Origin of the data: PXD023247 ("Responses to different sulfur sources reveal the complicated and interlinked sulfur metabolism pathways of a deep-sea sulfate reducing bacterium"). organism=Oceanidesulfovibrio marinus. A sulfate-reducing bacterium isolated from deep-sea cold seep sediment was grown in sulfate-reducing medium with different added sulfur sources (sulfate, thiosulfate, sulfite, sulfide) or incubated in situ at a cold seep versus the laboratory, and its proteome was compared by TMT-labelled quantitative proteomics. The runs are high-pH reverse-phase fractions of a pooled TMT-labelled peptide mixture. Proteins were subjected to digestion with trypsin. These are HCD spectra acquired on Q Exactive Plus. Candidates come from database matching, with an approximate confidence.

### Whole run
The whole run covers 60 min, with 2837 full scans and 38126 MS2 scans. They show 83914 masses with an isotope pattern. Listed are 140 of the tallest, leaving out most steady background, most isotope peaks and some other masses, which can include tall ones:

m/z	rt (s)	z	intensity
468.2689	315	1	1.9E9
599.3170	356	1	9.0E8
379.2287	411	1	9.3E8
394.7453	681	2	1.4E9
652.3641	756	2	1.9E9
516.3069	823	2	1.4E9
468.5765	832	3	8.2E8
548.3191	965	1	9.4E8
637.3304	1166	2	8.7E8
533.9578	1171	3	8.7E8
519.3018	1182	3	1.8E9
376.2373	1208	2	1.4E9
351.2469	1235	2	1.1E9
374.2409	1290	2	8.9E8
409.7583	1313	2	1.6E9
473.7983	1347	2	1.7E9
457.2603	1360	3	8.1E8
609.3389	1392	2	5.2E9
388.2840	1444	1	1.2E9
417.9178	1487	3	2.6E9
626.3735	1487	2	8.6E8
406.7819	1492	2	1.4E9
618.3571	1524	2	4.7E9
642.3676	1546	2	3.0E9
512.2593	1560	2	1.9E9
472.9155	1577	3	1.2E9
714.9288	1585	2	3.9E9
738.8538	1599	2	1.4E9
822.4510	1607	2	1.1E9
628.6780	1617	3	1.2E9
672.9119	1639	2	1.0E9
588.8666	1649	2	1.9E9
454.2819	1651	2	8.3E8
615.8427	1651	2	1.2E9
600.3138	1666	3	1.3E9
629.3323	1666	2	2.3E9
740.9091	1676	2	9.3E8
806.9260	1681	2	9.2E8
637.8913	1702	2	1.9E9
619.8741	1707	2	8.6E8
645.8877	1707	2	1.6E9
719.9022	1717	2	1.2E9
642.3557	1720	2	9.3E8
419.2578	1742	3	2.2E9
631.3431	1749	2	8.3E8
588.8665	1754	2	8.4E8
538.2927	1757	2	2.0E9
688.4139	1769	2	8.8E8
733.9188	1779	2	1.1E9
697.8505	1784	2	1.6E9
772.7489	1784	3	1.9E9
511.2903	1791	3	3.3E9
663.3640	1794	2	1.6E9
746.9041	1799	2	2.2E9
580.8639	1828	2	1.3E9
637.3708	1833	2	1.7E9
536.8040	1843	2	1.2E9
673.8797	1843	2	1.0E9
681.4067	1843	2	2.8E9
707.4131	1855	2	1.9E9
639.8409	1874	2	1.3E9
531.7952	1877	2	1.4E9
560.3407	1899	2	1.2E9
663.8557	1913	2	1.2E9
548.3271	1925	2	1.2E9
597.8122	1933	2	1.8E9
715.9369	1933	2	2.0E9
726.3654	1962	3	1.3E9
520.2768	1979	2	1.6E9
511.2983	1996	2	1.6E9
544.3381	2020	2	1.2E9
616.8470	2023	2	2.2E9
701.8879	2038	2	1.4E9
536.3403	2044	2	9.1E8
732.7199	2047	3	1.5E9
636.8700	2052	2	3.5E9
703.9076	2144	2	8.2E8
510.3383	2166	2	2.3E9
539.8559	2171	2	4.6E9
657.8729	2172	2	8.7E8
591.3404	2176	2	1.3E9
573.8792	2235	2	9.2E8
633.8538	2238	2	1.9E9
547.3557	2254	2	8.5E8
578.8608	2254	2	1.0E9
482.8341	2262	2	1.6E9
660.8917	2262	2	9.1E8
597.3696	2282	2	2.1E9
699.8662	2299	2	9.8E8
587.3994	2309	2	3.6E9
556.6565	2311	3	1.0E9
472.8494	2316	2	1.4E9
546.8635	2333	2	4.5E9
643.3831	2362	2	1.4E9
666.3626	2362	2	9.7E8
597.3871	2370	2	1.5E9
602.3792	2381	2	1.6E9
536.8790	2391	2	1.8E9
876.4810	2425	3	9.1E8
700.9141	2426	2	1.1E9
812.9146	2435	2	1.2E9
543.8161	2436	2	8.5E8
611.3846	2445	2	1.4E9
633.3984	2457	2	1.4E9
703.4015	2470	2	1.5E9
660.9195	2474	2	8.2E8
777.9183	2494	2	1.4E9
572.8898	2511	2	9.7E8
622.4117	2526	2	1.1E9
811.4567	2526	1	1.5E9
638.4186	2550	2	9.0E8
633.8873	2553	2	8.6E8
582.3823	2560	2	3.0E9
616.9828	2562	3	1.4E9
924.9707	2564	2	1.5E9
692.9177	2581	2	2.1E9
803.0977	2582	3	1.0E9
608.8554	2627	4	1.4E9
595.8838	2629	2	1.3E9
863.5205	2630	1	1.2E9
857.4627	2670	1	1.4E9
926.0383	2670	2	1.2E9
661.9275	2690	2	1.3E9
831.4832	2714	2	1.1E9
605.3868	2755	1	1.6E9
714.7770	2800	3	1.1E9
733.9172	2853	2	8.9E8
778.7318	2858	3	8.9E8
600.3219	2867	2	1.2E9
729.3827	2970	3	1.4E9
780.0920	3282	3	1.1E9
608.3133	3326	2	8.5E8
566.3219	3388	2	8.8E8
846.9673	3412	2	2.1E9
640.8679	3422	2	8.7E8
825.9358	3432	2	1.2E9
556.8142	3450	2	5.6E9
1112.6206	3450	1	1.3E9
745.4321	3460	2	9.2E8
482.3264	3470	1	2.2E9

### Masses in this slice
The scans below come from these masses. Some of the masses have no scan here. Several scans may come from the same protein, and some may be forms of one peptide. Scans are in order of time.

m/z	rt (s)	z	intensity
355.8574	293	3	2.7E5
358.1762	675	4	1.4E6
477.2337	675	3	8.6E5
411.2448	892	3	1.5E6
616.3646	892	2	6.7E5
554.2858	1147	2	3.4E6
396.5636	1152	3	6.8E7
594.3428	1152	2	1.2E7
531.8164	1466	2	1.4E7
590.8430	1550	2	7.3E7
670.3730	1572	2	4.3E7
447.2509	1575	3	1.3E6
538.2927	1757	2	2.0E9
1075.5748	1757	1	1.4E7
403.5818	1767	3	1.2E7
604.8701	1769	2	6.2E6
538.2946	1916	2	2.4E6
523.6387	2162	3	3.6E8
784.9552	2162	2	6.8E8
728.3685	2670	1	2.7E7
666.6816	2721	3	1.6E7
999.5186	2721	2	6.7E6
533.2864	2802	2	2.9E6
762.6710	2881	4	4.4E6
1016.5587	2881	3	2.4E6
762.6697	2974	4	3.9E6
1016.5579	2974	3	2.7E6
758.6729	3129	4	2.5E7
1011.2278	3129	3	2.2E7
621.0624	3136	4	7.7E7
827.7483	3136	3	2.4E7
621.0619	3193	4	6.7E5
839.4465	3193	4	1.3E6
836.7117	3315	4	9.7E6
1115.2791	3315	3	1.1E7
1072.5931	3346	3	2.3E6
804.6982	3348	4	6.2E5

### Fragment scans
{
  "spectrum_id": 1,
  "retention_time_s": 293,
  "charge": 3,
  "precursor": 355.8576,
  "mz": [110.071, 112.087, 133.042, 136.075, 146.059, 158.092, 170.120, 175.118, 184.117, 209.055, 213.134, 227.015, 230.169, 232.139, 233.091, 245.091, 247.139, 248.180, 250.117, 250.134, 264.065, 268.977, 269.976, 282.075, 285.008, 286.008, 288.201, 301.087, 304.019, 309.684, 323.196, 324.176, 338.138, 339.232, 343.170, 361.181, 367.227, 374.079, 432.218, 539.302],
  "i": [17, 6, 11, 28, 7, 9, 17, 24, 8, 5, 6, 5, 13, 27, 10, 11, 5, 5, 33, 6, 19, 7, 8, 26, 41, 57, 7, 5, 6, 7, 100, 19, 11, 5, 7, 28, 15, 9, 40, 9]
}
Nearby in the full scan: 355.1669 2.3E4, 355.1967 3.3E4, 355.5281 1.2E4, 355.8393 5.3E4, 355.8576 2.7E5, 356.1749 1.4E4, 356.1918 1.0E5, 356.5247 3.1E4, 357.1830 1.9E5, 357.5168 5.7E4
Annotation:
175.118	y_1
110.071	immonium H
367.227	b_1
230.169	whole tag
133.042	immonium C(cam)
539.302	y_5
158.092	y_1-NH3
184.117	b_1 2+
288.201	y_2
112.087	immonium R-NH3
213.134	y_3 2+
339.232	a_1
Proposed sequence: (tmt)-HC(cam)GGHLR (probable)
Source protein: Dissimilatory-type sulfite reductase subunit beta (dsrB, A0A6P1ZKV4)

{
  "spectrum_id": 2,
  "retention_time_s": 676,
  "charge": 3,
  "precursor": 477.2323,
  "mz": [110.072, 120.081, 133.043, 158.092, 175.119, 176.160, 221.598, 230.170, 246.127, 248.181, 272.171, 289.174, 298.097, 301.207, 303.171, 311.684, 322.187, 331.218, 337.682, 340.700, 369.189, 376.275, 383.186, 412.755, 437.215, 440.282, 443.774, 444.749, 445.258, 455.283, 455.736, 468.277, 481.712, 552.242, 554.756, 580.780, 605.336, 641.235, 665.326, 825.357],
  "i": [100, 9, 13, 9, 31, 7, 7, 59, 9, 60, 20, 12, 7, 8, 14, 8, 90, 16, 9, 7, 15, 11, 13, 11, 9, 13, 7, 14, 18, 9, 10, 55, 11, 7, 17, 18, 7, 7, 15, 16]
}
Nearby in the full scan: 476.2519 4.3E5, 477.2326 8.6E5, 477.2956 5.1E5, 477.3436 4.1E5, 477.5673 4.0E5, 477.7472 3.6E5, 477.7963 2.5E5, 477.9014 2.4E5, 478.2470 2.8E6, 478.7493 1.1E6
Annotation:
110.072	immonium H
322.187	y_2
230.170	whole tag
468.277	b_2
175.119	y_1
554.756	b_7 2+
825.357	y_6
331.218	b_1
665.326	y_5
303.171	b_3 2+
440.282	a_2
383.186	b_4 2+
133.043	immonium C(cam)
481.712	y_7 2+
437.215	y_3
120.081	immonium F
158.092	y_1-NH3
605.336	b_3
298.097	int. HC(cam)
552.242	y_4
Proposed sequence: (tmt)-THHC(cam)IDDFR (secure)
Source protein: Dissimilatory-type sulfite reductase subunit beta (dsrB, A0A6P1ZKV4)

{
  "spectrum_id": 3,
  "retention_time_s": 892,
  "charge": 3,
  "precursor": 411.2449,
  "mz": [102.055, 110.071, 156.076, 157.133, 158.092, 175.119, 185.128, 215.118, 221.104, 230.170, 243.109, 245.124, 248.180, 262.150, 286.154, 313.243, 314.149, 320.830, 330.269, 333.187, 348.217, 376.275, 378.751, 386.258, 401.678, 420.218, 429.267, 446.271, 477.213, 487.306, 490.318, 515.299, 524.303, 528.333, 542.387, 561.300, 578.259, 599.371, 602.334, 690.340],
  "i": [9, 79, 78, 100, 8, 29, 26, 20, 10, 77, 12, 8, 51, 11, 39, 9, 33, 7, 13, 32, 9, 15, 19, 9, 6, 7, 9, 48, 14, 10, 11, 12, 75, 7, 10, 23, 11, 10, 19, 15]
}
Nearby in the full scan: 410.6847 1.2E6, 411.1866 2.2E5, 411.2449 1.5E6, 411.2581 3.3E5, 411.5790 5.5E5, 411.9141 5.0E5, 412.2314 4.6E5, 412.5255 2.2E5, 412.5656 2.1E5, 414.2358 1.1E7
Annotation:
157.133	a_2
230.170	whole tag
524.303	y_7 2+
446.271	y_4
333.187	y_3
175.119	y_1
185.128	b_2
561.300	y_5
602.334	int. K(tmt)ED
690.340	y_6
515.299	y_7-H2O 2+
262.150	y_2
542.387	b_3
487.306	int. K(tmt)E
102.055	immonium E
245.124	y_2-NH3
158.092	y_1-NH3
Proposed sequence: ALK(tmt)EDLASR (secure)
Source protein: Dissimilatory-type sulfite reductase subunit beta (dsrB, A0A6P1ZKV4)

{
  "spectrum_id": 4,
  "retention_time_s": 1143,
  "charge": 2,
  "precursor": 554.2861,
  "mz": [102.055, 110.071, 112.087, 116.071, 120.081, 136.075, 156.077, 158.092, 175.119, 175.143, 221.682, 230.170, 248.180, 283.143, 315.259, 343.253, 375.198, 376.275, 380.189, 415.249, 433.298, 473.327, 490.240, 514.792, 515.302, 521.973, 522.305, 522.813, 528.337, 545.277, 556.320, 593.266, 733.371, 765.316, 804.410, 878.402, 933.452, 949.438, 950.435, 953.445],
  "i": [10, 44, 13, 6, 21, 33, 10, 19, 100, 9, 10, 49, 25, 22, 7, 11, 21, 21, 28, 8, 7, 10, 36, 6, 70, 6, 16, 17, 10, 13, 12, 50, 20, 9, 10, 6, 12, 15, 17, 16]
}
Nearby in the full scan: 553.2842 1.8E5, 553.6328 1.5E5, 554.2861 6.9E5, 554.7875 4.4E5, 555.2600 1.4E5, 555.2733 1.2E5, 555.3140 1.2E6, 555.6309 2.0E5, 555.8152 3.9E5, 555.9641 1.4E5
Annotation:
175.119	y_1
515.302	b_3
593.266	y_4
230.170	whole tag
375.198	y_3
733.371	b_4
158.092	y_1-NH3
112.087	immonium R-NH3
545.277	p-H2O 2+
933.452	b_6
343.253	b_1
804.410	b_5
102.055	immonium E
765.316	y_6
315.259	a_1
Proposed sequence: (tmt)-LGDW(diox)AER (probable)
Source protein: Dissimilatory-type sulfite reductase subunit beta (dsrB, A0A6P1ZKV4)

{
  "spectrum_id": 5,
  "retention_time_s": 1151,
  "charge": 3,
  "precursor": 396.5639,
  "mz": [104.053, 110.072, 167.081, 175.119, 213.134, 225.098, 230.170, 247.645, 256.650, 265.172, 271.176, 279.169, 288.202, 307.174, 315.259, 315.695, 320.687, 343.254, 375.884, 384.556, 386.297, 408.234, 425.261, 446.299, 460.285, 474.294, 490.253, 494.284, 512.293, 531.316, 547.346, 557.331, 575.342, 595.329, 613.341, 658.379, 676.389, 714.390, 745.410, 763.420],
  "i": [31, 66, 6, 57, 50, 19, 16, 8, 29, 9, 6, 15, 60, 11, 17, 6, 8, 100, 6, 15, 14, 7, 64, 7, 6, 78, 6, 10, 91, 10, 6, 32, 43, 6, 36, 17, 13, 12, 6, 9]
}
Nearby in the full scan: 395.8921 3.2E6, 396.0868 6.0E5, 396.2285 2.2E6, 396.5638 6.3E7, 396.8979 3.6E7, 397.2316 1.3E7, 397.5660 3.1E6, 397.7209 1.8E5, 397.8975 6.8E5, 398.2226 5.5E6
Annotation:
343.254	b_1
512.293	y_4
474.294	b_2
110.072	immonium H
425.261	y_3
288.202	y_2
175.119	y_1
213.134	y_3 2+
575.342	b_3
613.341	y_5
557.331	b_3-H2O
104.053	immonium M
256.650	y_4 2+
225.098	int. SH
315.259	a_1
658.379	b_4-H2O
230.170	whole tag
676.389	b_4
714.390	y_6
307.174	y_5 2+
494.284	y_4-H2O
763.420	b_5
247.645	y_4-H2O 2+
446.299	a_2
408.234	y_3-NH3
547.346	a_3
271.176	y_2-NH3
745.410	b_5-H2O
595.329	y_5-H2O
Proposed sequence: (tmt)-LMTTSHIR (secure)
Source protein: Dissimilatory-type sulfite reductase subunit beta (dsrB, A0A6P1ZKV4)

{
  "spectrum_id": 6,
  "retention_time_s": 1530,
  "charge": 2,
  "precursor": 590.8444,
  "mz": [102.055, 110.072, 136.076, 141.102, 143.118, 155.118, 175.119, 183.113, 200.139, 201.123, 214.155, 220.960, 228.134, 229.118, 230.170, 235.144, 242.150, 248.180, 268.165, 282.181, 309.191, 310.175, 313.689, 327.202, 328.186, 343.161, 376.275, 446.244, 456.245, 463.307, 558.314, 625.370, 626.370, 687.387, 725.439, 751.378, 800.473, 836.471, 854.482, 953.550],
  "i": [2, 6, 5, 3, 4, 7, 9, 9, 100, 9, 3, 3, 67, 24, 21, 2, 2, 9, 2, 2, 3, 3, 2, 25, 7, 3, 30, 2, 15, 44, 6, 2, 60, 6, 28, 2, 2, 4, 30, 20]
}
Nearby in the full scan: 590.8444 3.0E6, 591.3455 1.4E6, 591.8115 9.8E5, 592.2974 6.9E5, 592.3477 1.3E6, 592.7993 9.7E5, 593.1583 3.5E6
Annotation:
200.139	a_2
228.134	b_2
626.370	y_3
463.307	y_2
376.275	y_1
854.482	y_5
725.439	y_4
327.202	b_3
229.118	int. VE
230.170	whole tag
953.550	y_6
456.245	b_4
201.123	int. VE-CO
328.186	int. VEV
136.076	immonium Y
836.471	y_5-H2O
310.175	b_3-NH3
309.191	b_3-H2O
102.055	immonium E
Proposed sequence: NIVEVYSK(tmt) (secure)
Source protein: Dissimilatory-type sulfite reductase subunit beta (dsrB, A0A6P1ZKV4)

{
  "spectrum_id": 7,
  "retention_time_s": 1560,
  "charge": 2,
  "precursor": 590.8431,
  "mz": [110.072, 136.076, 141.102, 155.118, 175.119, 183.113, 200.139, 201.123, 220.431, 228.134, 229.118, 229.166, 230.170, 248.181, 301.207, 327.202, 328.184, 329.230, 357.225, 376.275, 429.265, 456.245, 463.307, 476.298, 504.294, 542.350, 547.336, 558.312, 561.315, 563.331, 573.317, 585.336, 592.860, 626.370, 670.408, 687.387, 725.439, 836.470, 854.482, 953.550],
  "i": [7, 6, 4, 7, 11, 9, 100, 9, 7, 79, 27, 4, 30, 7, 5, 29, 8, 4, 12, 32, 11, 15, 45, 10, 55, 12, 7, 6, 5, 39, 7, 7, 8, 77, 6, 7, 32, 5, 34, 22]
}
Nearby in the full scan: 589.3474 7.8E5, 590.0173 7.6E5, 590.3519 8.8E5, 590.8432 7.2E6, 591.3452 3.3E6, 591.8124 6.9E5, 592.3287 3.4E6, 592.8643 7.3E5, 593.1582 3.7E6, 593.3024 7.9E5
The same precursor as scan 6. Shared peaks include scan 6's b_3, b_4, y_1, y_2, y_3, y_4, y_5 and y_6.
Annotation:
200.139	a_2
228.134	b_2
626.370	y_3
463.307	y_2
854.482	y_5
376.275	y_1
725.439	y_4
230.170	whole tag
327.202	b_3
229.118	int. VE
953.550	y_6
456.245	b_4
201.123	int. VE-CO
328.184	int. VEV
136.076	immonium Y
836.470	y_5-H2O
Proposed sequence: NIVEVYSK(tmt) (secure)
Source protein: Dissimilatory-type sulfite reductase subunit beta (dsrB, A0A6P1ZKV4)

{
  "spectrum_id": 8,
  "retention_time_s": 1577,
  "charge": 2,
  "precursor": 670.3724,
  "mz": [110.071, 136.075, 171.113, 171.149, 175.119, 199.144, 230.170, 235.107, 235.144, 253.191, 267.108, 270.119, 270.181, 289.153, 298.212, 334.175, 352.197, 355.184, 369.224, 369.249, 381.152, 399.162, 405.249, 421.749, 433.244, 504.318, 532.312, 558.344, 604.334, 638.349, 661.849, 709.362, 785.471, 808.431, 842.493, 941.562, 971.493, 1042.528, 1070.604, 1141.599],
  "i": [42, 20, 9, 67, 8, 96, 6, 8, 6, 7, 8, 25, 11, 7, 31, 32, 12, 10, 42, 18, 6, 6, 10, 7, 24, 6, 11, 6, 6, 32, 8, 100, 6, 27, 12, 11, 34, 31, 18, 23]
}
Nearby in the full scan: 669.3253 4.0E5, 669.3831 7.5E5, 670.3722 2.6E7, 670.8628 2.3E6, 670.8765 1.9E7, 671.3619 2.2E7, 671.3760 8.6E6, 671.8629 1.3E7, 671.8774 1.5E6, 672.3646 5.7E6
Annotation:
709.362	y_6
199.144	b_2
171.149	a_2
369.224	y_3
971.493	y_8
334.175	int. VAY
1042.528	y_9
298.212	b_3
808.431	y_7
433.244	int. VVAY
1141.599	y_10
136.075	immonium Y
369.249	b_4
352.197	y_3-NH3
532.312	b_5
270.181	int. VVA
355.184	y_6 2+
171.113	int. VA
175.119	y_1
235.107	int. AY
504.318	a_5
Proposed sequence: VVVAYVPNEPPR (secure)
Source protein: Dissimilatory-type sulfite reductase subunit beta (dsrB, A0A6P1ZKV4)

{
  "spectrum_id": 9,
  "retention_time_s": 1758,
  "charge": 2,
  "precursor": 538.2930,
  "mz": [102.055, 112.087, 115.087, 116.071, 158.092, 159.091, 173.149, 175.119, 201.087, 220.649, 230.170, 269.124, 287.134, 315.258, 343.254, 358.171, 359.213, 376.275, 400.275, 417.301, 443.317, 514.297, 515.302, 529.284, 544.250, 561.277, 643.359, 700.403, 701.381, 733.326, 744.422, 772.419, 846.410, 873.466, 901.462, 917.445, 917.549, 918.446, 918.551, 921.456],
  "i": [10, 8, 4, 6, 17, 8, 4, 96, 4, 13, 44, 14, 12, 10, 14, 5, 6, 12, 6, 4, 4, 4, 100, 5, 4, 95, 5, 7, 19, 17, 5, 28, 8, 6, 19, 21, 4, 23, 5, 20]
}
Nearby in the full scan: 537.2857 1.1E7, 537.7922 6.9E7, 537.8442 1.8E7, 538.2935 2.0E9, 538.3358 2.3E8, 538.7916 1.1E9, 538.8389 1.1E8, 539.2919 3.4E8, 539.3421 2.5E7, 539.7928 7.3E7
Relative to scan 4, the neutral mass is about 31.99 Da lighter. Shared peaks include that scan's b_1, b_3 and y_1. Shifted by that mass: scan 4's b_4 to 701.381, b_5 to 772.419, b_6 to 901.462, y_4 to 561.277, y_6 to 733.326.
Annotation:
515.302	b_3
175.119	y_1
561.277	y_4
230.170	whole tag
772.419	b_5
701.381	b_4
901.462	b_6
158.092	y_1-NH3
733.326	y_6
343.254	b_1
287.134	y_2-NH3
315.258	a_1
102.055	immonium E
112.087	immonium R-NH3
159.091	immonium W
873.466	a_6
400.275	b_2
744.422	a_5
358.171	y_3-NH3
529.284	p-H2O 2+
201.087	int. AE
544.250	y_4-NH3
Proposed sequence: (tmt)-LGDWAER (secure)
Source protein: Dissimilatory-type sulfite reductase subunit beta (dsrB, A0A6P1ZKV4)

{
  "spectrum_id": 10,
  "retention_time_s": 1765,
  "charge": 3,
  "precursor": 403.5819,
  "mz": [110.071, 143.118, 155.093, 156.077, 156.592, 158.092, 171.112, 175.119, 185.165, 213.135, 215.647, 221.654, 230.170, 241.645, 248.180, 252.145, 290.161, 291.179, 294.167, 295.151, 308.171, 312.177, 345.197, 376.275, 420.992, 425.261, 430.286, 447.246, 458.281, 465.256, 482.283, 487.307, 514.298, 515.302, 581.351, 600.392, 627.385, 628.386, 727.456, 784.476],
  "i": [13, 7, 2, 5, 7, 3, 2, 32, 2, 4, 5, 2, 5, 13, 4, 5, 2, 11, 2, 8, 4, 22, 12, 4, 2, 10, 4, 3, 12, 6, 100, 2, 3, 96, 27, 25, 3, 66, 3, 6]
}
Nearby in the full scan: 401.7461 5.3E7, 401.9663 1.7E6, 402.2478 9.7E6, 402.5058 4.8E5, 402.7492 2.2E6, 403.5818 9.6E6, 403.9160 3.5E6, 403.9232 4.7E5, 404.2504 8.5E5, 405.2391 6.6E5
Annotation:
482.283	y_4
515.302	b_3
628.386	b_4
175.119	y_1
581.351	y_5
600.392	a_4
312.177	y_2
241.645	y_4 2+
110.071	immonium H
345.197	b_1
458.281	b_2
291.179	y_5 2+
425.261	y_3
295.151	y_2-NH3
156.592	y_2 2+
143.118	int. IG-CO
465.256	y_4-NH3
784.476	b_6
230.170	whole tag
430.286	a_2
308.171	int. GIH
213.135	y_3 2+
158.092	y_1-NH3
727.456	b_5
487.307	a_3
294.167	y_2-H2O
171.112	int. IG
Proposed sequence: (tmt)-DIGLVGIHR (secure)
Source protein: Dissimilatory-type sulfite reductase subunit beta (dsrB, A0A6P1ZKV4)

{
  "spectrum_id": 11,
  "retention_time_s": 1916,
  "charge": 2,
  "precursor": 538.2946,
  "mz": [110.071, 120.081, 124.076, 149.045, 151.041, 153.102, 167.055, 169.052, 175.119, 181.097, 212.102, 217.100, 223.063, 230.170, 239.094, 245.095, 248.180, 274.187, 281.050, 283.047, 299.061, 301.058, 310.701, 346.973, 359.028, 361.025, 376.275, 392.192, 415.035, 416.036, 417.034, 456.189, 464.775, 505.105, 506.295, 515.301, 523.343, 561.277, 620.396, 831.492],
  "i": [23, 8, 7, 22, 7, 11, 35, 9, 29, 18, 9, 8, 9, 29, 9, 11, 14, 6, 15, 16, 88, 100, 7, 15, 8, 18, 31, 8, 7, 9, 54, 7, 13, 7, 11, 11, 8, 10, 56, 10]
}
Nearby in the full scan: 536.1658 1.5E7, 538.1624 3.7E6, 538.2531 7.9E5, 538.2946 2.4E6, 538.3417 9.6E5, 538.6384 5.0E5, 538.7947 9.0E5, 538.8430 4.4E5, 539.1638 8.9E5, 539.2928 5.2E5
The same precursor as scan 9, but 3 min later. Shared peaks include that scan's b_3, y_1 and y_4.
Annotation:
175.119	y_1
230.170	whole tag
515.301	b_3
561.277	y_4
Proposed sequence: (tmt)-LGDWAER (favoured)
Source protein: Dissimilatory-type sulfite reductase subunit beta (dsrB, A0A6P1ZKV4), if the peptide is right

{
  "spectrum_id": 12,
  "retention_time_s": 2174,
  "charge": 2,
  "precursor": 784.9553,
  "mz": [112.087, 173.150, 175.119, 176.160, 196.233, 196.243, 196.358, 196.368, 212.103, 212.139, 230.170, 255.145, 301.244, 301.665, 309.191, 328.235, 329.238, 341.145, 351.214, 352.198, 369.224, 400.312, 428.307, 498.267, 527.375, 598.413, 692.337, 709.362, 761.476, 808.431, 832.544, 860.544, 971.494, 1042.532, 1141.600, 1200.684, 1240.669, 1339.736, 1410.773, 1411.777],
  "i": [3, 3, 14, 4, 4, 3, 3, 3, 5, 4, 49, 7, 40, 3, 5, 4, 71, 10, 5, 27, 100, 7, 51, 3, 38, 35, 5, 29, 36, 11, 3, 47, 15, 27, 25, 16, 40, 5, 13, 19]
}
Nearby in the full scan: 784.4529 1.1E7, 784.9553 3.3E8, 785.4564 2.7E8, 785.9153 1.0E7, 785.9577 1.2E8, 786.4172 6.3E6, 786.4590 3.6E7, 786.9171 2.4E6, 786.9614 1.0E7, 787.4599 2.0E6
Relative to scan 8, this peptide measures about 229.17 Da heavier. Shared peaks include scan 8's y_1, y_3, y_6, y_7, y_8, y_9 and y_10. Shifted by that mass: scan 8's b_2 to 428.307, b_3 to 527.375, b_4 to 598.413, b_5 to 761.476.
Annotation:
369.224	y_3
329.238	b_1
428.307	b_2
230.170	whole tag
860.544	b_6
1240.669	y_11
301.244	a_1
527.375	b_3
761.476	b_5
598.413	b_4
709.362	y_6
1042.532	y_9
352.198	y_3-NH3
1141.600	y_10
1200.684	b_9
971.494	y_8
175.119	y_1
808.431	y_7
341.145	int. PNE
400.312	a_2
255.145	y_2-NH3
351.214	y_3-H2O
212.103	int. PN
692.337	y_6-NH3
832.544	a_6
112.087	immonium R-NH3
498.267	y_4
Proposed sequence: (tmt)-VVVAYVPNEPPR (secure)
Source protein: Dissimilatory-type sulfite reductase subunit beta (dsrB, A0A6P1ZKV4)

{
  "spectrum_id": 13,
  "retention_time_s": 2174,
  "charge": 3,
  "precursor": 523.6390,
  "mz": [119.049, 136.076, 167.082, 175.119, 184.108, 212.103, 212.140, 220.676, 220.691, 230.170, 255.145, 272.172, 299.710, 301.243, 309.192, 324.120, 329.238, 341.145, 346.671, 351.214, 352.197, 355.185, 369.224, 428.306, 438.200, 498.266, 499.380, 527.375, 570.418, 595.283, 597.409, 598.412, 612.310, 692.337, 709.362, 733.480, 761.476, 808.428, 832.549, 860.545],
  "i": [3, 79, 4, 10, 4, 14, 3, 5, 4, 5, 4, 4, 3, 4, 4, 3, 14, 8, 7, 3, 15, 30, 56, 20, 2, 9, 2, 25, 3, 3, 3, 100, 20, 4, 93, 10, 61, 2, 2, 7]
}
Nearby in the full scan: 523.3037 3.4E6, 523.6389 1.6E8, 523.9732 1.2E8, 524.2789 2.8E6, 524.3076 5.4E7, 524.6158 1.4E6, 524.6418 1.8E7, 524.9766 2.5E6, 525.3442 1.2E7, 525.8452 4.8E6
Same neutral mass as scan 12, in a different charge state and at about the same time. Recurring here: that scan's b_4, b_5, b_6, y_1, y_3, y_4, y_6 and y_7.
Annotation:
598.412	b_4
709.362	y_6
136.076	immonium Y
761.476	b_5
369.224	y_3
355.185	y_6 2+
527.375	b_3
612.310	y_5
428.306	b_2
352.197	y_3-NH3
329.238	b_1
212.103	int. PN
175.119	y_1
733.480	a_5
498.266	y_4
341.145	int. PNE
860.545	b_6
346.671	y_6-NH3 2+
230.170	whole tag
255.145	y_2-NH3
184.108	int. PN-CO
272.172	y_2
692.337	y_6-NH3
301.243	a_1
595.283	y_5-NH3
570.418	a_4
351.214	y_3-H2O
499.380	a_3
832.549	a_6
438.200	int. PNEP
808.428	y_7
Proposed sequence: (tmt)-VVVAYVPNEPPR (secure)
Source protein: Dissimilatory-type sulfite reductase subunit beta (dsrB, A0A6P1ZKV4)

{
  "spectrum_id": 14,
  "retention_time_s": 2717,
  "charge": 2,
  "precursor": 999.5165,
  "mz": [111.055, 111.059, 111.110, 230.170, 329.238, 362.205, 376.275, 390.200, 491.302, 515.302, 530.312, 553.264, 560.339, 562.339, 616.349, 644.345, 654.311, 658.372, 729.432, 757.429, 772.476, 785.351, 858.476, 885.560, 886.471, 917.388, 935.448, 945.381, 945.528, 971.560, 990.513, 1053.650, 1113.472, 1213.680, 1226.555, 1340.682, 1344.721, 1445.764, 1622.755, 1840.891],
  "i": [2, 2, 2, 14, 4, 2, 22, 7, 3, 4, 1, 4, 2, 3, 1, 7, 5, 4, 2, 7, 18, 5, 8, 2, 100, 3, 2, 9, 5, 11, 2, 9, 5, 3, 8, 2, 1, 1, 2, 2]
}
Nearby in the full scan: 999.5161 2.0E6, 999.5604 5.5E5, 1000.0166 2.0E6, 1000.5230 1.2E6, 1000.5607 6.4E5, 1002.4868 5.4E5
Annotation:
376.275	y_1
772.476	y_5
230.170	whole tag
945.381	b_5
1053.650	y_8
1226.555	b_8
390.200	b_1
785.351	b_4
654.311	b_3
1113.472	b_7
553.264	b_2
562.339	y_3
491.302	y_2
917.388	a_5
1213.680	y_9
990.513	p-H2O 2+
1622.755	b_12
362.205	a_1
885.560	y_6
1445.764	y_11
1344.721	y_10
Proposed sequence: (tmt)-C(cam)YTMC(cam)PALPLADK(tmt) (secure)
Source protein: Dissimilatory-type sulfite reductase subunit beta (dsrB, A0A6P1ZKV4)

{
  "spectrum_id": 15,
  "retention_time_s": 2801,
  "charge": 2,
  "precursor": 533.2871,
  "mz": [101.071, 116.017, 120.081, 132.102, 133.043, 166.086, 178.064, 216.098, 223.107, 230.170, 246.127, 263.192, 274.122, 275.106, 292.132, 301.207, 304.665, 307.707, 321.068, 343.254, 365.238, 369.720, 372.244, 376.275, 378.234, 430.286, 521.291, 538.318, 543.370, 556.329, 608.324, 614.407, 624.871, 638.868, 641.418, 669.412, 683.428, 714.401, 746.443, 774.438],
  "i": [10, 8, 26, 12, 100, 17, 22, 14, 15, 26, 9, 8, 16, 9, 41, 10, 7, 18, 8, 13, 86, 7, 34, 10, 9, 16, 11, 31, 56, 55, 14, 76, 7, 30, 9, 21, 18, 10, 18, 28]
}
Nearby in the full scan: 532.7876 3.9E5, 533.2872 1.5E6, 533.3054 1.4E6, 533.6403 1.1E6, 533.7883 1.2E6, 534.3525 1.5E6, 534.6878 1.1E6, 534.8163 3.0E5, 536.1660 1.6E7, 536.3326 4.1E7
Annotation:
133.043	immonium C(cam)
614.407	b_4
543.370	b_3
292.132	y_2
774.438	b_5
230.170	whole tag
746.443	a_5
430.286	b_2
274.122	y_2-H2O
343.254	b_1
132.102	y_1
Proposed sequence: (tmt)-ISLAC(cam)C(cam)L (secure)
Source protein: Dissimilatory-type sulfite reductase subunit beta (dsrB, A0A6P1ZKV4)

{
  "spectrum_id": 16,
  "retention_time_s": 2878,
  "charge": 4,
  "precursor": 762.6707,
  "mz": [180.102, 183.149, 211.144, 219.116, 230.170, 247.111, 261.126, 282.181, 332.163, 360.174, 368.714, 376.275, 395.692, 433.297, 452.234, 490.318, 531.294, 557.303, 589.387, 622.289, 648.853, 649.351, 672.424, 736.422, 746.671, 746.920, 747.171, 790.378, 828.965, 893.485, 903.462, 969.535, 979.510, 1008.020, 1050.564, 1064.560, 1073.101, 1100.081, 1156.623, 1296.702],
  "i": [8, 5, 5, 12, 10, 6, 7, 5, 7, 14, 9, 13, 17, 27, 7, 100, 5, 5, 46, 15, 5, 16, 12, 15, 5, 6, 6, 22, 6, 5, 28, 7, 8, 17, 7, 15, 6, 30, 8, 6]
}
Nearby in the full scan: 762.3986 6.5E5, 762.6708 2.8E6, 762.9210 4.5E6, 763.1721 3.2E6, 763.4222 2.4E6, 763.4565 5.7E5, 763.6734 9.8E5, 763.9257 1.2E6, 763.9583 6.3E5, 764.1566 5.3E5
Annotation:
490.318	y_3
589.387	y_4
1100.081	b_17 2+
903.462	b_6
433.297	y_2
790.378	b_5
1008.020	b_15 2+
736.422	y_5
622.289	b_3
1064.560	b_16 2+
376.275	y_1
219.116	int. M(ox)V-CO
672.424	y_5-CH4SO
230.170	whole tag
368.714	y_5 2+
1156.623	b_18 2+
979.510	b_14 2+
332.163	int. AIM(ox)
261.126	int. IM(ox)
747.171	p-CH4SO 4+ 2nd isotope
746.920	p-CH4SO 4+ isotope
1073.101	y_17 2+
247.111	int. M(ox)V
828.965	b_11 2+
183.149	int. LP-CO
211.144	int. LP
893.485	b_12 2+
746.671	p-CH4SO 4+
282.181	int. PAL
Proposed sequence: (tmt)-TMC(cam)PALPLADK(tmt)EGDGIAIM(ox)VGGK(tmt) (secure)
Source protein: Dissimilatory-type sulfite reductase subunit beta (dsrB, A0A6P1ZKV4)

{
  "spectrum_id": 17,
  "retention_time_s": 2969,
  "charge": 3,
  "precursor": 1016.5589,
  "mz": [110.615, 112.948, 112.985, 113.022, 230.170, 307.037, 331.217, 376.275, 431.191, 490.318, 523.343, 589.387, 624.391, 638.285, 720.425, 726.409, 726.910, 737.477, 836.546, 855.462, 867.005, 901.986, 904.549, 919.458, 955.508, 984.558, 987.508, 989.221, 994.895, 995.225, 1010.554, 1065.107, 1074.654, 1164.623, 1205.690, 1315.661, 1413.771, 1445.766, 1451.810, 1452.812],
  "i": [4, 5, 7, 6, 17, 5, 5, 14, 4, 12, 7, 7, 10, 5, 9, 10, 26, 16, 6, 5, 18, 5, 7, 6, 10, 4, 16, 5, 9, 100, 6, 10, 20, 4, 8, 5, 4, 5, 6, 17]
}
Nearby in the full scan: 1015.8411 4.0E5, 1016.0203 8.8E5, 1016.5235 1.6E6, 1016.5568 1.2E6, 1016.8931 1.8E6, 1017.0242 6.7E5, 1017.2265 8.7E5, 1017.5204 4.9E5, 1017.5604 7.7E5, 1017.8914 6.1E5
The same neutral mass as scan 16, in a different charge state, but 2 min later. A modification may sit on another residue here, which would move the fragments between the two sites. Shared peaks include scan 16's y_1, y_3 and y_4.
Annotation:
995.225	p-CH4SO 3+
1074.654	y_9
867.005	y_13 2+
230.170	whole tag
987.508	b_14 2+
376.275	y_1
490.318	y_3
1065.107	y_17 2+
720.425	y_5
1205.690	y_20 2+
904.549	y_7
589.387	y_4
1010.554	p-H2O 3+
919.458	b_6
331.217	b_1
855.462	b_6-CH4SO
1315.661	b_10
638.285	b_3
1164.623	b_18 2+
Proposed sequence: (tmt)-TM(ox)C(cam)PALPLADK(tmt)EGDGIAIMVGGK(tmt) (probable)
Source protein: Dissimilatory-type sulfite reductase subunit beta (dsrB, A0A6P1ZKV4)

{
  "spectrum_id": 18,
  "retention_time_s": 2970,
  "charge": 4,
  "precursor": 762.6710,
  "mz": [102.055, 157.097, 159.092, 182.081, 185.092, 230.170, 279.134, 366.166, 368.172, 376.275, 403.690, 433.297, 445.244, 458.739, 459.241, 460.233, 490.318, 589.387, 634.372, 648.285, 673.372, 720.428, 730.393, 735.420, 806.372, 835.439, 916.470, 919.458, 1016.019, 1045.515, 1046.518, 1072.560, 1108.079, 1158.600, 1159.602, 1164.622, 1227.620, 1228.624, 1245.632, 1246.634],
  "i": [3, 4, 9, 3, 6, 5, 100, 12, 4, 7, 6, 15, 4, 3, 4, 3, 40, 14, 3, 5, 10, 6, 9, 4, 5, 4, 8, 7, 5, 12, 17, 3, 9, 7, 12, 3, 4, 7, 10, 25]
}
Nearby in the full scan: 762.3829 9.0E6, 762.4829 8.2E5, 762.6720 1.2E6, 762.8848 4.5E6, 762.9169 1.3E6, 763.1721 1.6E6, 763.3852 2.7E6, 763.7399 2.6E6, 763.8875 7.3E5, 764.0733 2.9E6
The same neutral mass as scan 17, in a different charge state and at about the same time. The peaks in common include scan 17's b_6, b_18 2+, y_1, y_3, y_4 and y_5.
Annotation:
490.318	y_3
433.297	y_2
589.387	y_4
673.372	int. ADK(tmt)E
1108.079	b_17 2+
919.458	b_6
376.275	y_1
720.428	y_5
230.170	whole tag
1016.019	b_15 2+
806.372	b_5
1164.622	b_18 2+
1072.560	b_16 2+
102.055	immonium E
Proposed sequence: (tmt)-TM(ox)C(cam)PALPLADK(tmt)EGDGIAIMVGGK(tmt) (probable)
Source protein: Dissimilatory-type sulfite reductase subunit beta (dsrB, A0A6P1ZKV4)

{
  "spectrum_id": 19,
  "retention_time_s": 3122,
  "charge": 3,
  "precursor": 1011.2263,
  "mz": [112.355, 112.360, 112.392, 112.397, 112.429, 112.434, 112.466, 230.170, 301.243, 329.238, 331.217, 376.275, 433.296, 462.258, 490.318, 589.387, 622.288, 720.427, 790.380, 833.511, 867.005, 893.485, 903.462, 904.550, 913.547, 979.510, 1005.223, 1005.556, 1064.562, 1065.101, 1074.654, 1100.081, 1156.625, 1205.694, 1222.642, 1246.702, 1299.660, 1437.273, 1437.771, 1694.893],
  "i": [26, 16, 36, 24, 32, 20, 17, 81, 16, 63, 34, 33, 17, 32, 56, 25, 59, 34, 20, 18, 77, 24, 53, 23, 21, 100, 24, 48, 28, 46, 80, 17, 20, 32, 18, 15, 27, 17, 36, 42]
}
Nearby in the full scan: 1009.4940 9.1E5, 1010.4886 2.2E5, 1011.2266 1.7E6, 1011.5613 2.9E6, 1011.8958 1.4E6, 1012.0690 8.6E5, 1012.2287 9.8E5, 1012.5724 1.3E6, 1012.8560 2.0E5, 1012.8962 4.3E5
Compared with scan 16, the neutral mass is about 16.00 Da lighter. Recurring here: scan 16's b_14 2+, b_16 2+, b_17 2+, b_18 2+, y_1, y_2, y_3 and y_4. Shifted by that mass, divided by the ion's charge: that scan's y_5 to 720.427, y_17 2+ to 1065.101.
Annotation:
979.510	b_14 2+
230.170	whole tag
1074.654	y_9
867.005	y_13 2+
622.288	b_3
490.318	y_3
903.462	b_6
1005.556	p-NH3 3+
1065.101	y_17 2+
331.217	b_1
720.427	y_5
376.275	y_1
462.258	b_2
1205.694	y_20 2+
1064.562	b_16 2+
1299.660	b_10
589.387	y_4
893.485	b_12 2+
1005.223	p-H2O 3+
904.550	y_7
790.380	b_5
1156.625	b_18 2+
833.511	y_6
1100.081	b_17 2+
433.296	y_2
1246.702	y_11
Proposed sequence: (tmt)-TMC(cam)PALPLADK(tmt)EGDGIAIMVGGK(tmt) (secure)
Source protein: Dissimilatory-type sulfite reductase subunit beta (dsrB, A0A6P1ZKV4)

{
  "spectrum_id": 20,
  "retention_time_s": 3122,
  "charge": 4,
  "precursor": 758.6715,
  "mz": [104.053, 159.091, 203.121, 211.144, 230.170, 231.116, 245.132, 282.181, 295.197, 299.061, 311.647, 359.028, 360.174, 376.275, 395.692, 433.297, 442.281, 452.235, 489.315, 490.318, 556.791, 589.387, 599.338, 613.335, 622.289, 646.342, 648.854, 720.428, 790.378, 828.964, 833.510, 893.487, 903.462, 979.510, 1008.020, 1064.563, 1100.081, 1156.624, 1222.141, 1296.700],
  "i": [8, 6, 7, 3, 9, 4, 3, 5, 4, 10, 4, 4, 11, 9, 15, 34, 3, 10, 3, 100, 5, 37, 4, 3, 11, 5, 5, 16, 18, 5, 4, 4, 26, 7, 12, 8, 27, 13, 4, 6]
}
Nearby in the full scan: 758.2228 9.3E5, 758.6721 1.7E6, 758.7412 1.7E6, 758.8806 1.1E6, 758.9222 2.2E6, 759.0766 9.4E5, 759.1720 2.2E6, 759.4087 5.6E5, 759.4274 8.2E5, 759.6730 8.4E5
The same neutral mass as scan 19, in a different charge state and at about the same time. Recurring here: scan 19's b_17 2+, b_18 2+, y_1, y_2, y_3, y_4, y_5 and y_6.
Annotation:
490.318	y_3
589.387	y_4
433.297	y_2
1100.081	b_17 2+
903.462	b_6
790.378	b_5
720.428	y_5
1156.624	b_18 2+
1008.020	b_15 2+
622.289	b_3
376.275	y_1
230.170	whole tag
104.053	immonium M
1064.563	b_16 2+
203.121	int. MV-CO
979.510	b_14 2+
828.964	b_11 2+
282.181	int. PAL
1222.141	b_19 2+
893.487	b_12 2+
295.197	y_4 2+
231.116	int. MV
833.510	y_6
211.144	int. LP
245.132	int. IM
Proposed sequence: (tmt)-TMC(cam)PALPLADK(tmt)EGDGIAIMVGGK(tmt) (secure)
Source protein: Dissimilatory-type sulfite reductase subunit beta (dsrB, A0A6P1ZKV4)

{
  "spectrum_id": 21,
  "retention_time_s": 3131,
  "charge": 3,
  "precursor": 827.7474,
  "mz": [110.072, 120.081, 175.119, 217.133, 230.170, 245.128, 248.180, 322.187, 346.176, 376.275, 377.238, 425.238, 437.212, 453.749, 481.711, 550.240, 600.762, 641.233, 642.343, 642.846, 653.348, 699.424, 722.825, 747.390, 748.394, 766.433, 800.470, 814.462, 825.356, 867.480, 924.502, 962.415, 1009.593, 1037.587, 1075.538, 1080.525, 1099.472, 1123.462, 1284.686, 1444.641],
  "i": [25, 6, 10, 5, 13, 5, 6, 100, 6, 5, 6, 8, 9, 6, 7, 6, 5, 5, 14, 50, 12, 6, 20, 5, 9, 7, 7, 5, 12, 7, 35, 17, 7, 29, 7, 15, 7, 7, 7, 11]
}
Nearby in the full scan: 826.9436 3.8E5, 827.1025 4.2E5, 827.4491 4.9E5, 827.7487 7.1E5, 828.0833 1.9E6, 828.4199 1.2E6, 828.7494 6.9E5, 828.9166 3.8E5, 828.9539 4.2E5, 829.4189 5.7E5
Relative to scan 2, this peptide measures about 1051.55 Da heavier. Shared peaks include scan 2's y_1, y_2, y_3, y_6 and y_7 2+. Shifted by that mass, divided by the ion's charge: scan 2's b_7 2+ to 1080.525 (b_16 2+ here).
Annotation:
322.187	y_2
924.502	b_6
1037.587	b_7
110.072	immonium H
722.825	y_11 2+
962.415	y_7
1080.525	b_16 2+
230.170	whole tag
825.356	y_6
653.348	b_3
1444.641	y_11
175.119	y_1
437.212	y_3
1009.593	a_7
481.711	y_7 2+
867.480	b_5
1099.472	y_8
766.433	b_4
550.240	y_8 2+
377.238	b_1
120.081	immonium F
346.176	int. PFT
245.128	int. PF
217.133	int. PF-CO
600.762	y_9 2+
Proposed sequence: (tmt)-FFELTGIPFTHHC(cam)IDDFR (secure)
Source protein: Dissimilatory-type sulfite reductase subunit beta (dsrB, A0A6P1ZKV4)

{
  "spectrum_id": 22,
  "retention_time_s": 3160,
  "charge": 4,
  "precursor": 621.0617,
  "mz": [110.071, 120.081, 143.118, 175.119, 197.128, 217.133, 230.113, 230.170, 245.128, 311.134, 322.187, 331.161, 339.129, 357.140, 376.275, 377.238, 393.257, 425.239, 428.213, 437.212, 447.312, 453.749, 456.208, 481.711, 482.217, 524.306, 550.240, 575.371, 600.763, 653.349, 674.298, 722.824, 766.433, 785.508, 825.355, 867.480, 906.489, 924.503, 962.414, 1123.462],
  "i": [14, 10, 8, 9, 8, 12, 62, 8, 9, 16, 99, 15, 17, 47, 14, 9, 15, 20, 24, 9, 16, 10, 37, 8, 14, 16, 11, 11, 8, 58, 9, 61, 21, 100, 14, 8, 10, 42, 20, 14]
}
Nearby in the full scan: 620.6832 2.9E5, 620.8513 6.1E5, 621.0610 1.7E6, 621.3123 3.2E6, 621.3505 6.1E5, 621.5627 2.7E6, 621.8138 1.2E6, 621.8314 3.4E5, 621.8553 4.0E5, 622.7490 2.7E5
The same neutral mass as scan 21, at another charge and at about the same time. Shared peaks include scan 21's y_2, y_3, y_6, y_7, y_7 2+, y_8 2+, y_9 2+ and y_11 2+.
Annotation:
322.187	y_2
722.824	y_11 2+
653.349	b_3
924.503	b_6
766.433	b_4
962.414	y_7
524.306	b_2
482.217	y_11 3+
825.355	y_6
110.071	immonium H
217.133	int. PF-CO
550.240	y_8 2+
906.489	b_6-H2O
120.081	immonium F
175.119	y_1
674.298	y_10 2+
245.128	int. PF
377.238	b_1
437.212	y_3
481.711	y_7 2+
600.763	y_9 2+
867.480	b_5
230.170	whole tag
Proposed sequence: (tmt)-FFELTGIPFTHHC(cam)IDDFR (secure)
Source protein: Dissimilatory-type sulfite reductase subunit beta (dsrB, A0A6P1ZKV4)

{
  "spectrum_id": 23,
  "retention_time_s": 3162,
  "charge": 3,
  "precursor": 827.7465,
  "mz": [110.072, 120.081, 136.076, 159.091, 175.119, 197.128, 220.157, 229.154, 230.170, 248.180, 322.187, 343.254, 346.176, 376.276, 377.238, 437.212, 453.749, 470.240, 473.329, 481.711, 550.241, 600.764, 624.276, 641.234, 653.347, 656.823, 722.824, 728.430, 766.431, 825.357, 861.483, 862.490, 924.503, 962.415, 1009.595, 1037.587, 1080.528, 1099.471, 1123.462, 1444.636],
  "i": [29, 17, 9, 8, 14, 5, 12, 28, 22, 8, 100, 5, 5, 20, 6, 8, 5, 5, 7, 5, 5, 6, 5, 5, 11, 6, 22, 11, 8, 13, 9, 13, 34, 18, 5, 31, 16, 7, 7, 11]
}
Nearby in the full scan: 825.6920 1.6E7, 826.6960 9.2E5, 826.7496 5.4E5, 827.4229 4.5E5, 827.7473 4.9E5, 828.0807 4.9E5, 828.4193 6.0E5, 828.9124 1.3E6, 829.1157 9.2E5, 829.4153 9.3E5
The same neutral mass as scan 22, in a different charge state and at about the same time. Recurring here: that scan's y_2, y_3, y_6, y_7, y_7 2+, y_8 2+, y_9 2+ and y_11 2+.
Annotation:
322.187	y_2
924.503	b_6
1037.587	b_7
110.072	immonium H
722.824	y_11 2+
230.170	whole tag
962.415	y_7
120.081	immonium F
1080.528	b_16 2+
175.119	y_1
825.357	y_6
653.347	b_3
1444.636	y_11
437.212	y_3
766.431	b_4
1099.471	y_8
377.238	b_1
600.764	y_9 2+
550.241	y_8 2+
346.176	int. PFT
1009.595	a_7
481.711	y_7 2+
Proposed sequence: (tmt)-FFELTGIPFTHHC(cam)IDDFR (secure)
Source protein: Dissimilatory-type sulfite reductase subunit beta (dsrB, A0A6P1ZKV4)

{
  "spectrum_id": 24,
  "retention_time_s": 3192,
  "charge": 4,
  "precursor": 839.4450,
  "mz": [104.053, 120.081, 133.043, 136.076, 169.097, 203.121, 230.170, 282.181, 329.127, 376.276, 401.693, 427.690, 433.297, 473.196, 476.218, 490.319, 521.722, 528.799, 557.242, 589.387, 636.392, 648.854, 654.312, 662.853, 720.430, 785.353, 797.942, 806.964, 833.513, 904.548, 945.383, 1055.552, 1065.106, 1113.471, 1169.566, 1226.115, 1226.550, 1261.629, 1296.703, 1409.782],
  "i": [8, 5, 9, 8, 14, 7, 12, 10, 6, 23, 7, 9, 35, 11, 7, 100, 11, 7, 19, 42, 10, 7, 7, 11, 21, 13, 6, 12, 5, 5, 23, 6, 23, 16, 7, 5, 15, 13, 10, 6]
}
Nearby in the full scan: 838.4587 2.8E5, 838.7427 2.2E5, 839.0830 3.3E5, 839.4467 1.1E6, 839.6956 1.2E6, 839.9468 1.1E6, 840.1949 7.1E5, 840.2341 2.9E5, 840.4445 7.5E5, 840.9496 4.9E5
Against scan 19, the neutral mass is about 323.09 Da heavier. The peaks in common include scan 19's y_1, y_2, y_3, y_4, y_5, y_6, y_7 and y_17 2+. Shifted by that mass: scan 19's b_1 to 654.312 (b_3 here), b_2 to 785.353 (b_4 here), b_3 to 945.383 (b_5 here), b_5 to 1113.471 (b_7 here), b_6 to 1226.550 (b_8 here).
Annotation:
490.319	y_3
589.387	y_4
433.297	y_2
945.383	b_5
1065.106	y_17 2+
376.276	y_1
720.430	y_5
1113.471	b_7
1226.550	b_8
169.097	int. PA
1261.629	b_19 2+
785.353	b_4
230.170	whole tag
282.181	int. PAL
133.043	immonium C(cam)
104.053	immonium M
136.076	immonium Y
1169.566	b_17 2+
654.312	b_3
329.127	int. C(cam)PA
904.548	y_7
833.513	y_6
1226.115	b_18 2+
Proposed sequence: (tmt)-C(cam)YTMC(cam)PALPLADK(tmt)EGDGIAIMVGGK(tmt) (secure)
Source protein: Dissimilatory-type sulfite reductase subunit beta (dsrB, A0A6P1ZKV4)

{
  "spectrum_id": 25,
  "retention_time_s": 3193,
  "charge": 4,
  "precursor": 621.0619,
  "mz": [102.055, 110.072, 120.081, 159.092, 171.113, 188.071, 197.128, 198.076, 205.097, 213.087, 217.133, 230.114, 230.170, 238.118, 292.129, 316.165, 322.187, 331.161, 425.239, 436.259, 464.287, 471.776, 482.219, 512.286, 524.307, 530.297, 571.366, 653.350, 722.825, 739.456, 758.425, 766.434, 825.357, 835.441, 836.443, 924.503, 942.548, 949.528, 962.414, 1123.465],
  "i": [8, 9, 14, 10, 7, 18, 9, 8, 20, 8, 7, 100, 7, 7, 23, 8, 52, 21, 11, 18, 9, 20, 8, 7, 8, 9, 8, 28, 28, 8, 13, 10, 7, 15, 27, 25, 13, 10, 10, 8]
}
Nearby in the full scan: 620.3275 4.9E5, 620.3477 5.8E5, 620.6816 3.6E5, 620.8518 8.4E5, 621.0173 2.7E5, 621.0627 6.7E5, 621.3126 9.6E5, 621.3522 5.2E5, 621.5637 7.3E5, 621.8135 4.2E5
Same precursor as scan 22. Shared peaks include scan 22's b_3, b_4, b_6, y_2, y_6, y_7, y_11 2+ and y_11 3+.
Annotation:
322.187	y_2
653.350	b_3
722.825	y_11 2+
924.503	b_6
120.081	immonium F
766.434	b_4
962.414	y_7
110.072	immonium H
102.055	immonium E
524.307	b_2
482.219	y_11 3+
230.170	whole tag
825.357	y_6
Proposed sequence: (tmt)-FFELTGIPFTHHC(cam)IDDFR (probable)
Source protein: Dissimilatory-type sulfite reductase subunit beta (dsrB, A0A6P1ZKV4)

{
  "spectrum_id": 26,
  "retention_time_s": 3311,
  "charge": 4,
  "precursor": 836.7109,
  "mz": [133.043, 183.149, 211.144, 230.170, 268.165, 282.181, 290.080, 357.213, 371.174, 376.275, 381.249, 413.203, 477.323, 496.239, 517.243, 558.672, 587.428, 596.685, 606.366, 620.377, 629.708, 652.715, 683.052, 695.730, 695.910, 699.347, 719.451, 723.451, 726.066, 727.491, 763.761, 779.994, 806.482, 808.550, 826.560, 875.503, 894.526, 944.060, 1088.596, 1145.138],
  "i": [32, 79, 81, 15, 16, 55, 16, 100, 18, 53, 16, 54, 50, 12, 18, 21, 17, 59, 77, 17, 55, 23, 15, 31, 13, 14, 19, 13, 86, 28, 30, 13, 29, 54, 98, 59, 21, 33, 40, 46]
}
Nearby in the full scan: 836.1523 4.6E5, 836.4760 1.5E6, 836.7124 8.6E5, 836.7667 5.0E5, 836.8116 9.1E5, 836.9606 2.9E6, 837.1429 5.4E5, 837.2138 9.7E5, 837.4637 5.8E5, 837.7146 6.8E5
Annotation:
357.213	y_4
726.066	b_15 3+
596.685	b_12 3+
282.181	int. PLA
629.708	b_13 3+
1145.138	b_16 2+
1088.596	b_15 2+
944.060	b_13 2+
133.043	immonium C(cam)
763.761	b_16 3+
558.672	b_11 3+
894.526	b_12 2+
517.243	y_5
371.174	int. C(cam)PL
587.428	b_1
381.249	int. PLAV
268.165	int. PLG
230.170	whole tag
683.052	b_14 3+
779.994	b_10 2+
723.451	b_9 2+
Proposed sequence: (tmt)-K(tmt)PPIIDHSVLDNVC(cam)EIPLAVSAC(cam)PLGA (probable)
Source protein: Dissimilatory-type sulfite reductase subunit beta (dsrB, A0A6P1ZKV4)

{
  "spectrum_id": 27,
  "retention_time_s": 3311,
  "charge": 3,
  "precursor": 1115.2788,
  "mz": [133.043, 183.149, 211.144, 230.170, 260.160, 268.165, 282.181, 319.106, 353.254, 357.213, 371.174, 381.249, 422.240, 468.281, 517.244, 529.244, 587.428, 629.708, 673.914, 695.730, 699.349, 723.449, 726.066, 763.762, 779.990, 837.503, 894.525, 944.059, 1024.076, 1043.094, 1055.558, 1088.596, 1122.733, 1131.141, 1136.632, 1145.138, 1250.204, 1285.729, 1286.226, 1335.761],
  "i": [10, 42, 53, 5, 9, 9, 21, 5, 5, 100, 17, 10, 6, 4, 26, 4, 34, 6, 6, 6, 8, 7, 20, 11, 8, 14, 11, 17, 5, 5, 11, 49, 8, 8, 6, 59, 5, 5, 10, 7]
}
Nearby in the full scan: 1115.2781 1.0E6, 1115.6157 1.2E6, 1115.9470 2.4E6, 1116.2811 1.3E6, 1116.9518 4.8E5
The same neutral mass as scan 26, in a different charge state and at about the same time. The peaks in common include that scan's b_9 2+, b_10 2+, b_12 2+, b_13 2+, b_15 2+, b_16 2+, y_4 and y_5.
Annotation:
357.213	y_4
1145.138	b_16 2+
211.144	int. PI
1088.596	b_15 2+
183.149	int. PI-CO
587.428	b_1
517.244	y_5
282.181	int. PLA
944.059	b_13 2+
371.174	int. C(cam)PL
837.503	b_11 2+
1055.558	y_11
894.525	b_12 2+
381.249	int. PLAV
1286.226	b_19 2+ isotope
133.043	immonium C(cam)
268.165	int. PLG
260.160	y_3
779.990	b_10 2+
1122.733	b_6
723.449	b_9 2+
673.914	b_8 2+
1136.632	b_16-NH3 2+
1285.729	b_19 2+
1250.204	b_18 2+
1024.076	b_14 2+
319.106	int. SAC(cam)
230.170	whole tag
468.281	int. PLAVS
Proposed sequence: (tmt)-K(tmt)PPIIDHSVLDNVC(cam)EIPLAVSAC(cam)PLGA (secure)
Source protein: Dissimilatory-type sulfite reductase subunit beta (dsrB, A0A6P1ZKV4)

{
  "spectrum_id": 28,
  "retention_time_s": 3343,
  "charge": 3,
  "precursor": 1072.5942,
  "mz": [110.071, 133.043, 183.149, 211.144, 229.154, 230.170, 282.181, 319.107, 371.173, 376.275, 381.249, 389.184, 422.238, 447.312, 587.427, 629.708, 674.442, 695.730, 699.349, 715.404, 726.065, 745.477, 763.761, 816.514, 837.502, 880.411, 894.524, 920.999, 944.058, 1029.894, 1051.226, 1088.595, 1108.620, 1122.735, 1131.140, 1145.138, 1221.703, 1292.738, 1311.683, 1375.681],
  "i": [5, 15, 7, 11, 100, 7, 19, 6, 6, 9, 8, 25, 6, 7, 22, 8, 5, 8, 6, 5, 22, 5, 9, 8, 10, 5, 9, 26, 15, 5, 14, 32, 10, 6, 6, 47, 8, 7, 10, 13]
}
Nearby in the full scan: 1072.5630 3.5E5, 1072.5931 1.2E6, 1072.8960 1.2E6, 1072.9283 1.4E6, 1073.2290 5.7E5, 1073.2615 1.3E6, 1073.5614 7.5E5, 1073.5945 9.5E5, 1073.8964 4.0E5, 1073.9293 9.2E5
Compared with scan 26, the neutral mass is about 128.05 Da lighter. Shared peaks include scan 26's b_1, b_12 2+, b_13 2+, b_15 2+ and b_16 2+. Moved by the same mass: scan 26's y_4 to 229.154 (y_2 here), y_5 to 389.184 (y_3 here).
Annotation:
229.154	y_2
1145.138	b_16 2+
1088.595	b_15 2+
389.184	y_3
587.427	b_1
282.181	int. PLA
944.058	b_13 2+
133.043	immonium C(cam)
211.144	y_2-H2O
837.502	b_11 2+
894.524	b_12 2+
381.249	int. PLAV
230.170	whole tag
371.173	y_3-H2O
699.349	y_7-H2O
319.107	int. SAC(cam)
1122.735	b_6
110.071	immonium H
Proposed sequence: (tmt)-K(tmt)PPIIDHSVLDNVC(cam)EIPLAVSAC(cam)PL (probable)
Source protein: Dissimilatory-type sulfite reductase subunit beta (dsrB, A0A6P1ZKV4)

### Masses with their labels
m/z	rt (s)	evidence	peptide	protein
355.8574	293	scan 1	(tmt)-HC(cam)GGHLR	dsrB
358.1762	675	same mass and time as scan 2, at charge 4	(tmt)-THHC(cam)IDDFR	dsrB
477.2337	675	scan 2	(tmt)-THHC(cam)IDDFR	dsrB
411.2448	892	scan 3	ALK(tmt)EDLASR	dsrB
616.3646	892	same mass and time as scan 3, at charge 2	ALK(tmt)EDLASR	dsrB
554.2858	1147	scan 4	(tmt)-LGDW(diox)AER	dsrB
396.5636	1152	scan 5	(tmt)-LMTTSHIR	dsrB
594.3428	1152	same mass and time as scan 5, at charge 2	(tmt)-LMTTSHIR	dsrB
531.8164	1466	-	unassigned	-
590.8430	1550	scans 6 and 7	NIVEVYSK(tmt)	dsrB
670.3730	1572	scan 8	VVVAYVPNEPPR	dsrB
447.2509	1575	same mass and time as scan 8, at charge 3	VVVAYVPNEPPR	dsrB
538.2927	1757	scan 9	(tmt)-LGDWAER	dsrB
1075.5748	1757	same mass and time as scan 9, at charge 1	(tmt)-LGDWAER	dsrB
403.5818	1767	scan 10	(tmt)-DIGLVGIHR	dsrB
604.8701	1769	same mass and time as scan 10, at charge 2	(tmt)-DIGLVGIHR	dsrB
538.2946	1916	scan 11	(tmt)-LGDWAER (uncertain)	dsrB, if the peptide is right
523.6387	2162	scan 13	(tmt)-VVVAYVPNEPPR	dsrB
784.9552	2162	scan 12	(tmt)-VVVAYVPNEPPR	dsrB
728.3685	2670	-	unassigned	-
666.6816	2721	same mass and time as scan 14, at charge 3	(tmt)-C(cam)YTMC(cam)PALPLADK(tmt)	dsrB
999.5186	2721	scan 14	(tmt)-C(cam)YTMC(cam)PALPLADK(tmt)	dsrB
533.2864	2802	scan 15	(tmt)-ISLAC(cam)C(cam)L	dsrB
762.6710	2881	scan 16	(tmt)-TMC(cam)PALPLADK(tmt)EGDGIAIM(ox)VGGK(tmt)	dsrB
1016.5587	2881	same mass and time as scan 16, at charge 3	(tmt)-TMC(cam)PALPLADK(tmt)EGDGIAIM(ox)VGGK(tmt)	dsrB
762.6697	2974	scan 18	(tmt)-TM(ox)C(cam)PALPLADK(tmt)EGDGIAIMVGGK(tmt)	dsrB
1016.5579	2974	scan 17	(tmt)-TM(ox)C(cam)PALPLADK(tmt)EGDGIAIMVGGK(tmt)	dsrB
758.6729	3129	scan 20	(tmt)-TMC(cam)PALPLADK(tmt)EGDGIAIMVGGK(tmt)	dsrB
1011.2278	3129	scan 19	(tmt)-TMC(cam)PALPLADK(tmt)EGDGIAIMVGGK(tmt)	dsrB
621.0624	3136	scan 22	(tmt)-FFELTGIPFTHHC(cam)IDDFR	dsrB
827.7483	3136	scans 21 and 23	(tmt)-FFELTGIPFTHHC(cam)IDDFR	dsrB
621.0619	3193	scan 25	(tmt)-FFELTGIPFTHHC(cam)IDDFR	dsrB
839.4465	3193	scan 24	(tmt)-C(cam)YTMC(cam)PALPLADK(tmt)EGDGIAIMVGGK(tmt)	dsrB
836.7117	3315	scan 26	(tmt)-K(tmt)PPIIDHSVLDNVC(cam)EIPLAVSAC(cam)PLGA	dsrB
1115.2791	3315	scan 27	(tmt)-K(tmt)PPIIDHSVLDNVC(cam)EIPLAVSAC(cam)PLGA	dsrB
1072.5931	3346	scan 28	(tmt)-K(tmt)PPIIDHSVLDNVC(cam)EIPLAVSAC(cam)PL	dsrB
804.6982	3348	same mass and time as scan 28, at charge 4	(tmt)-K(tmt)PPIIDHSVLDNVC(cam)EIPLAVSAC(cam)PL	dsrB

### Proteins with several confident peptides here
- Scans 1, 2, 3, 4, 5, 6, 7, 8, 9, 10, 12, 13, 14, 15, 16, 17, 18, 19, 20, 21, 22, 23, 24, 25, 26, 27 and 28: 15 peptides of Dissimilatory-type sulfite reductase subunit beta (dsrB, A0A6P1ZKV4). These scans cover residues 72-79, 88-94, 113-121, 184-190, 200-235, 264-288, 301-312, 322-329, 337-343 and 349-366 of its 386 residues. Scan 11 may belong here too.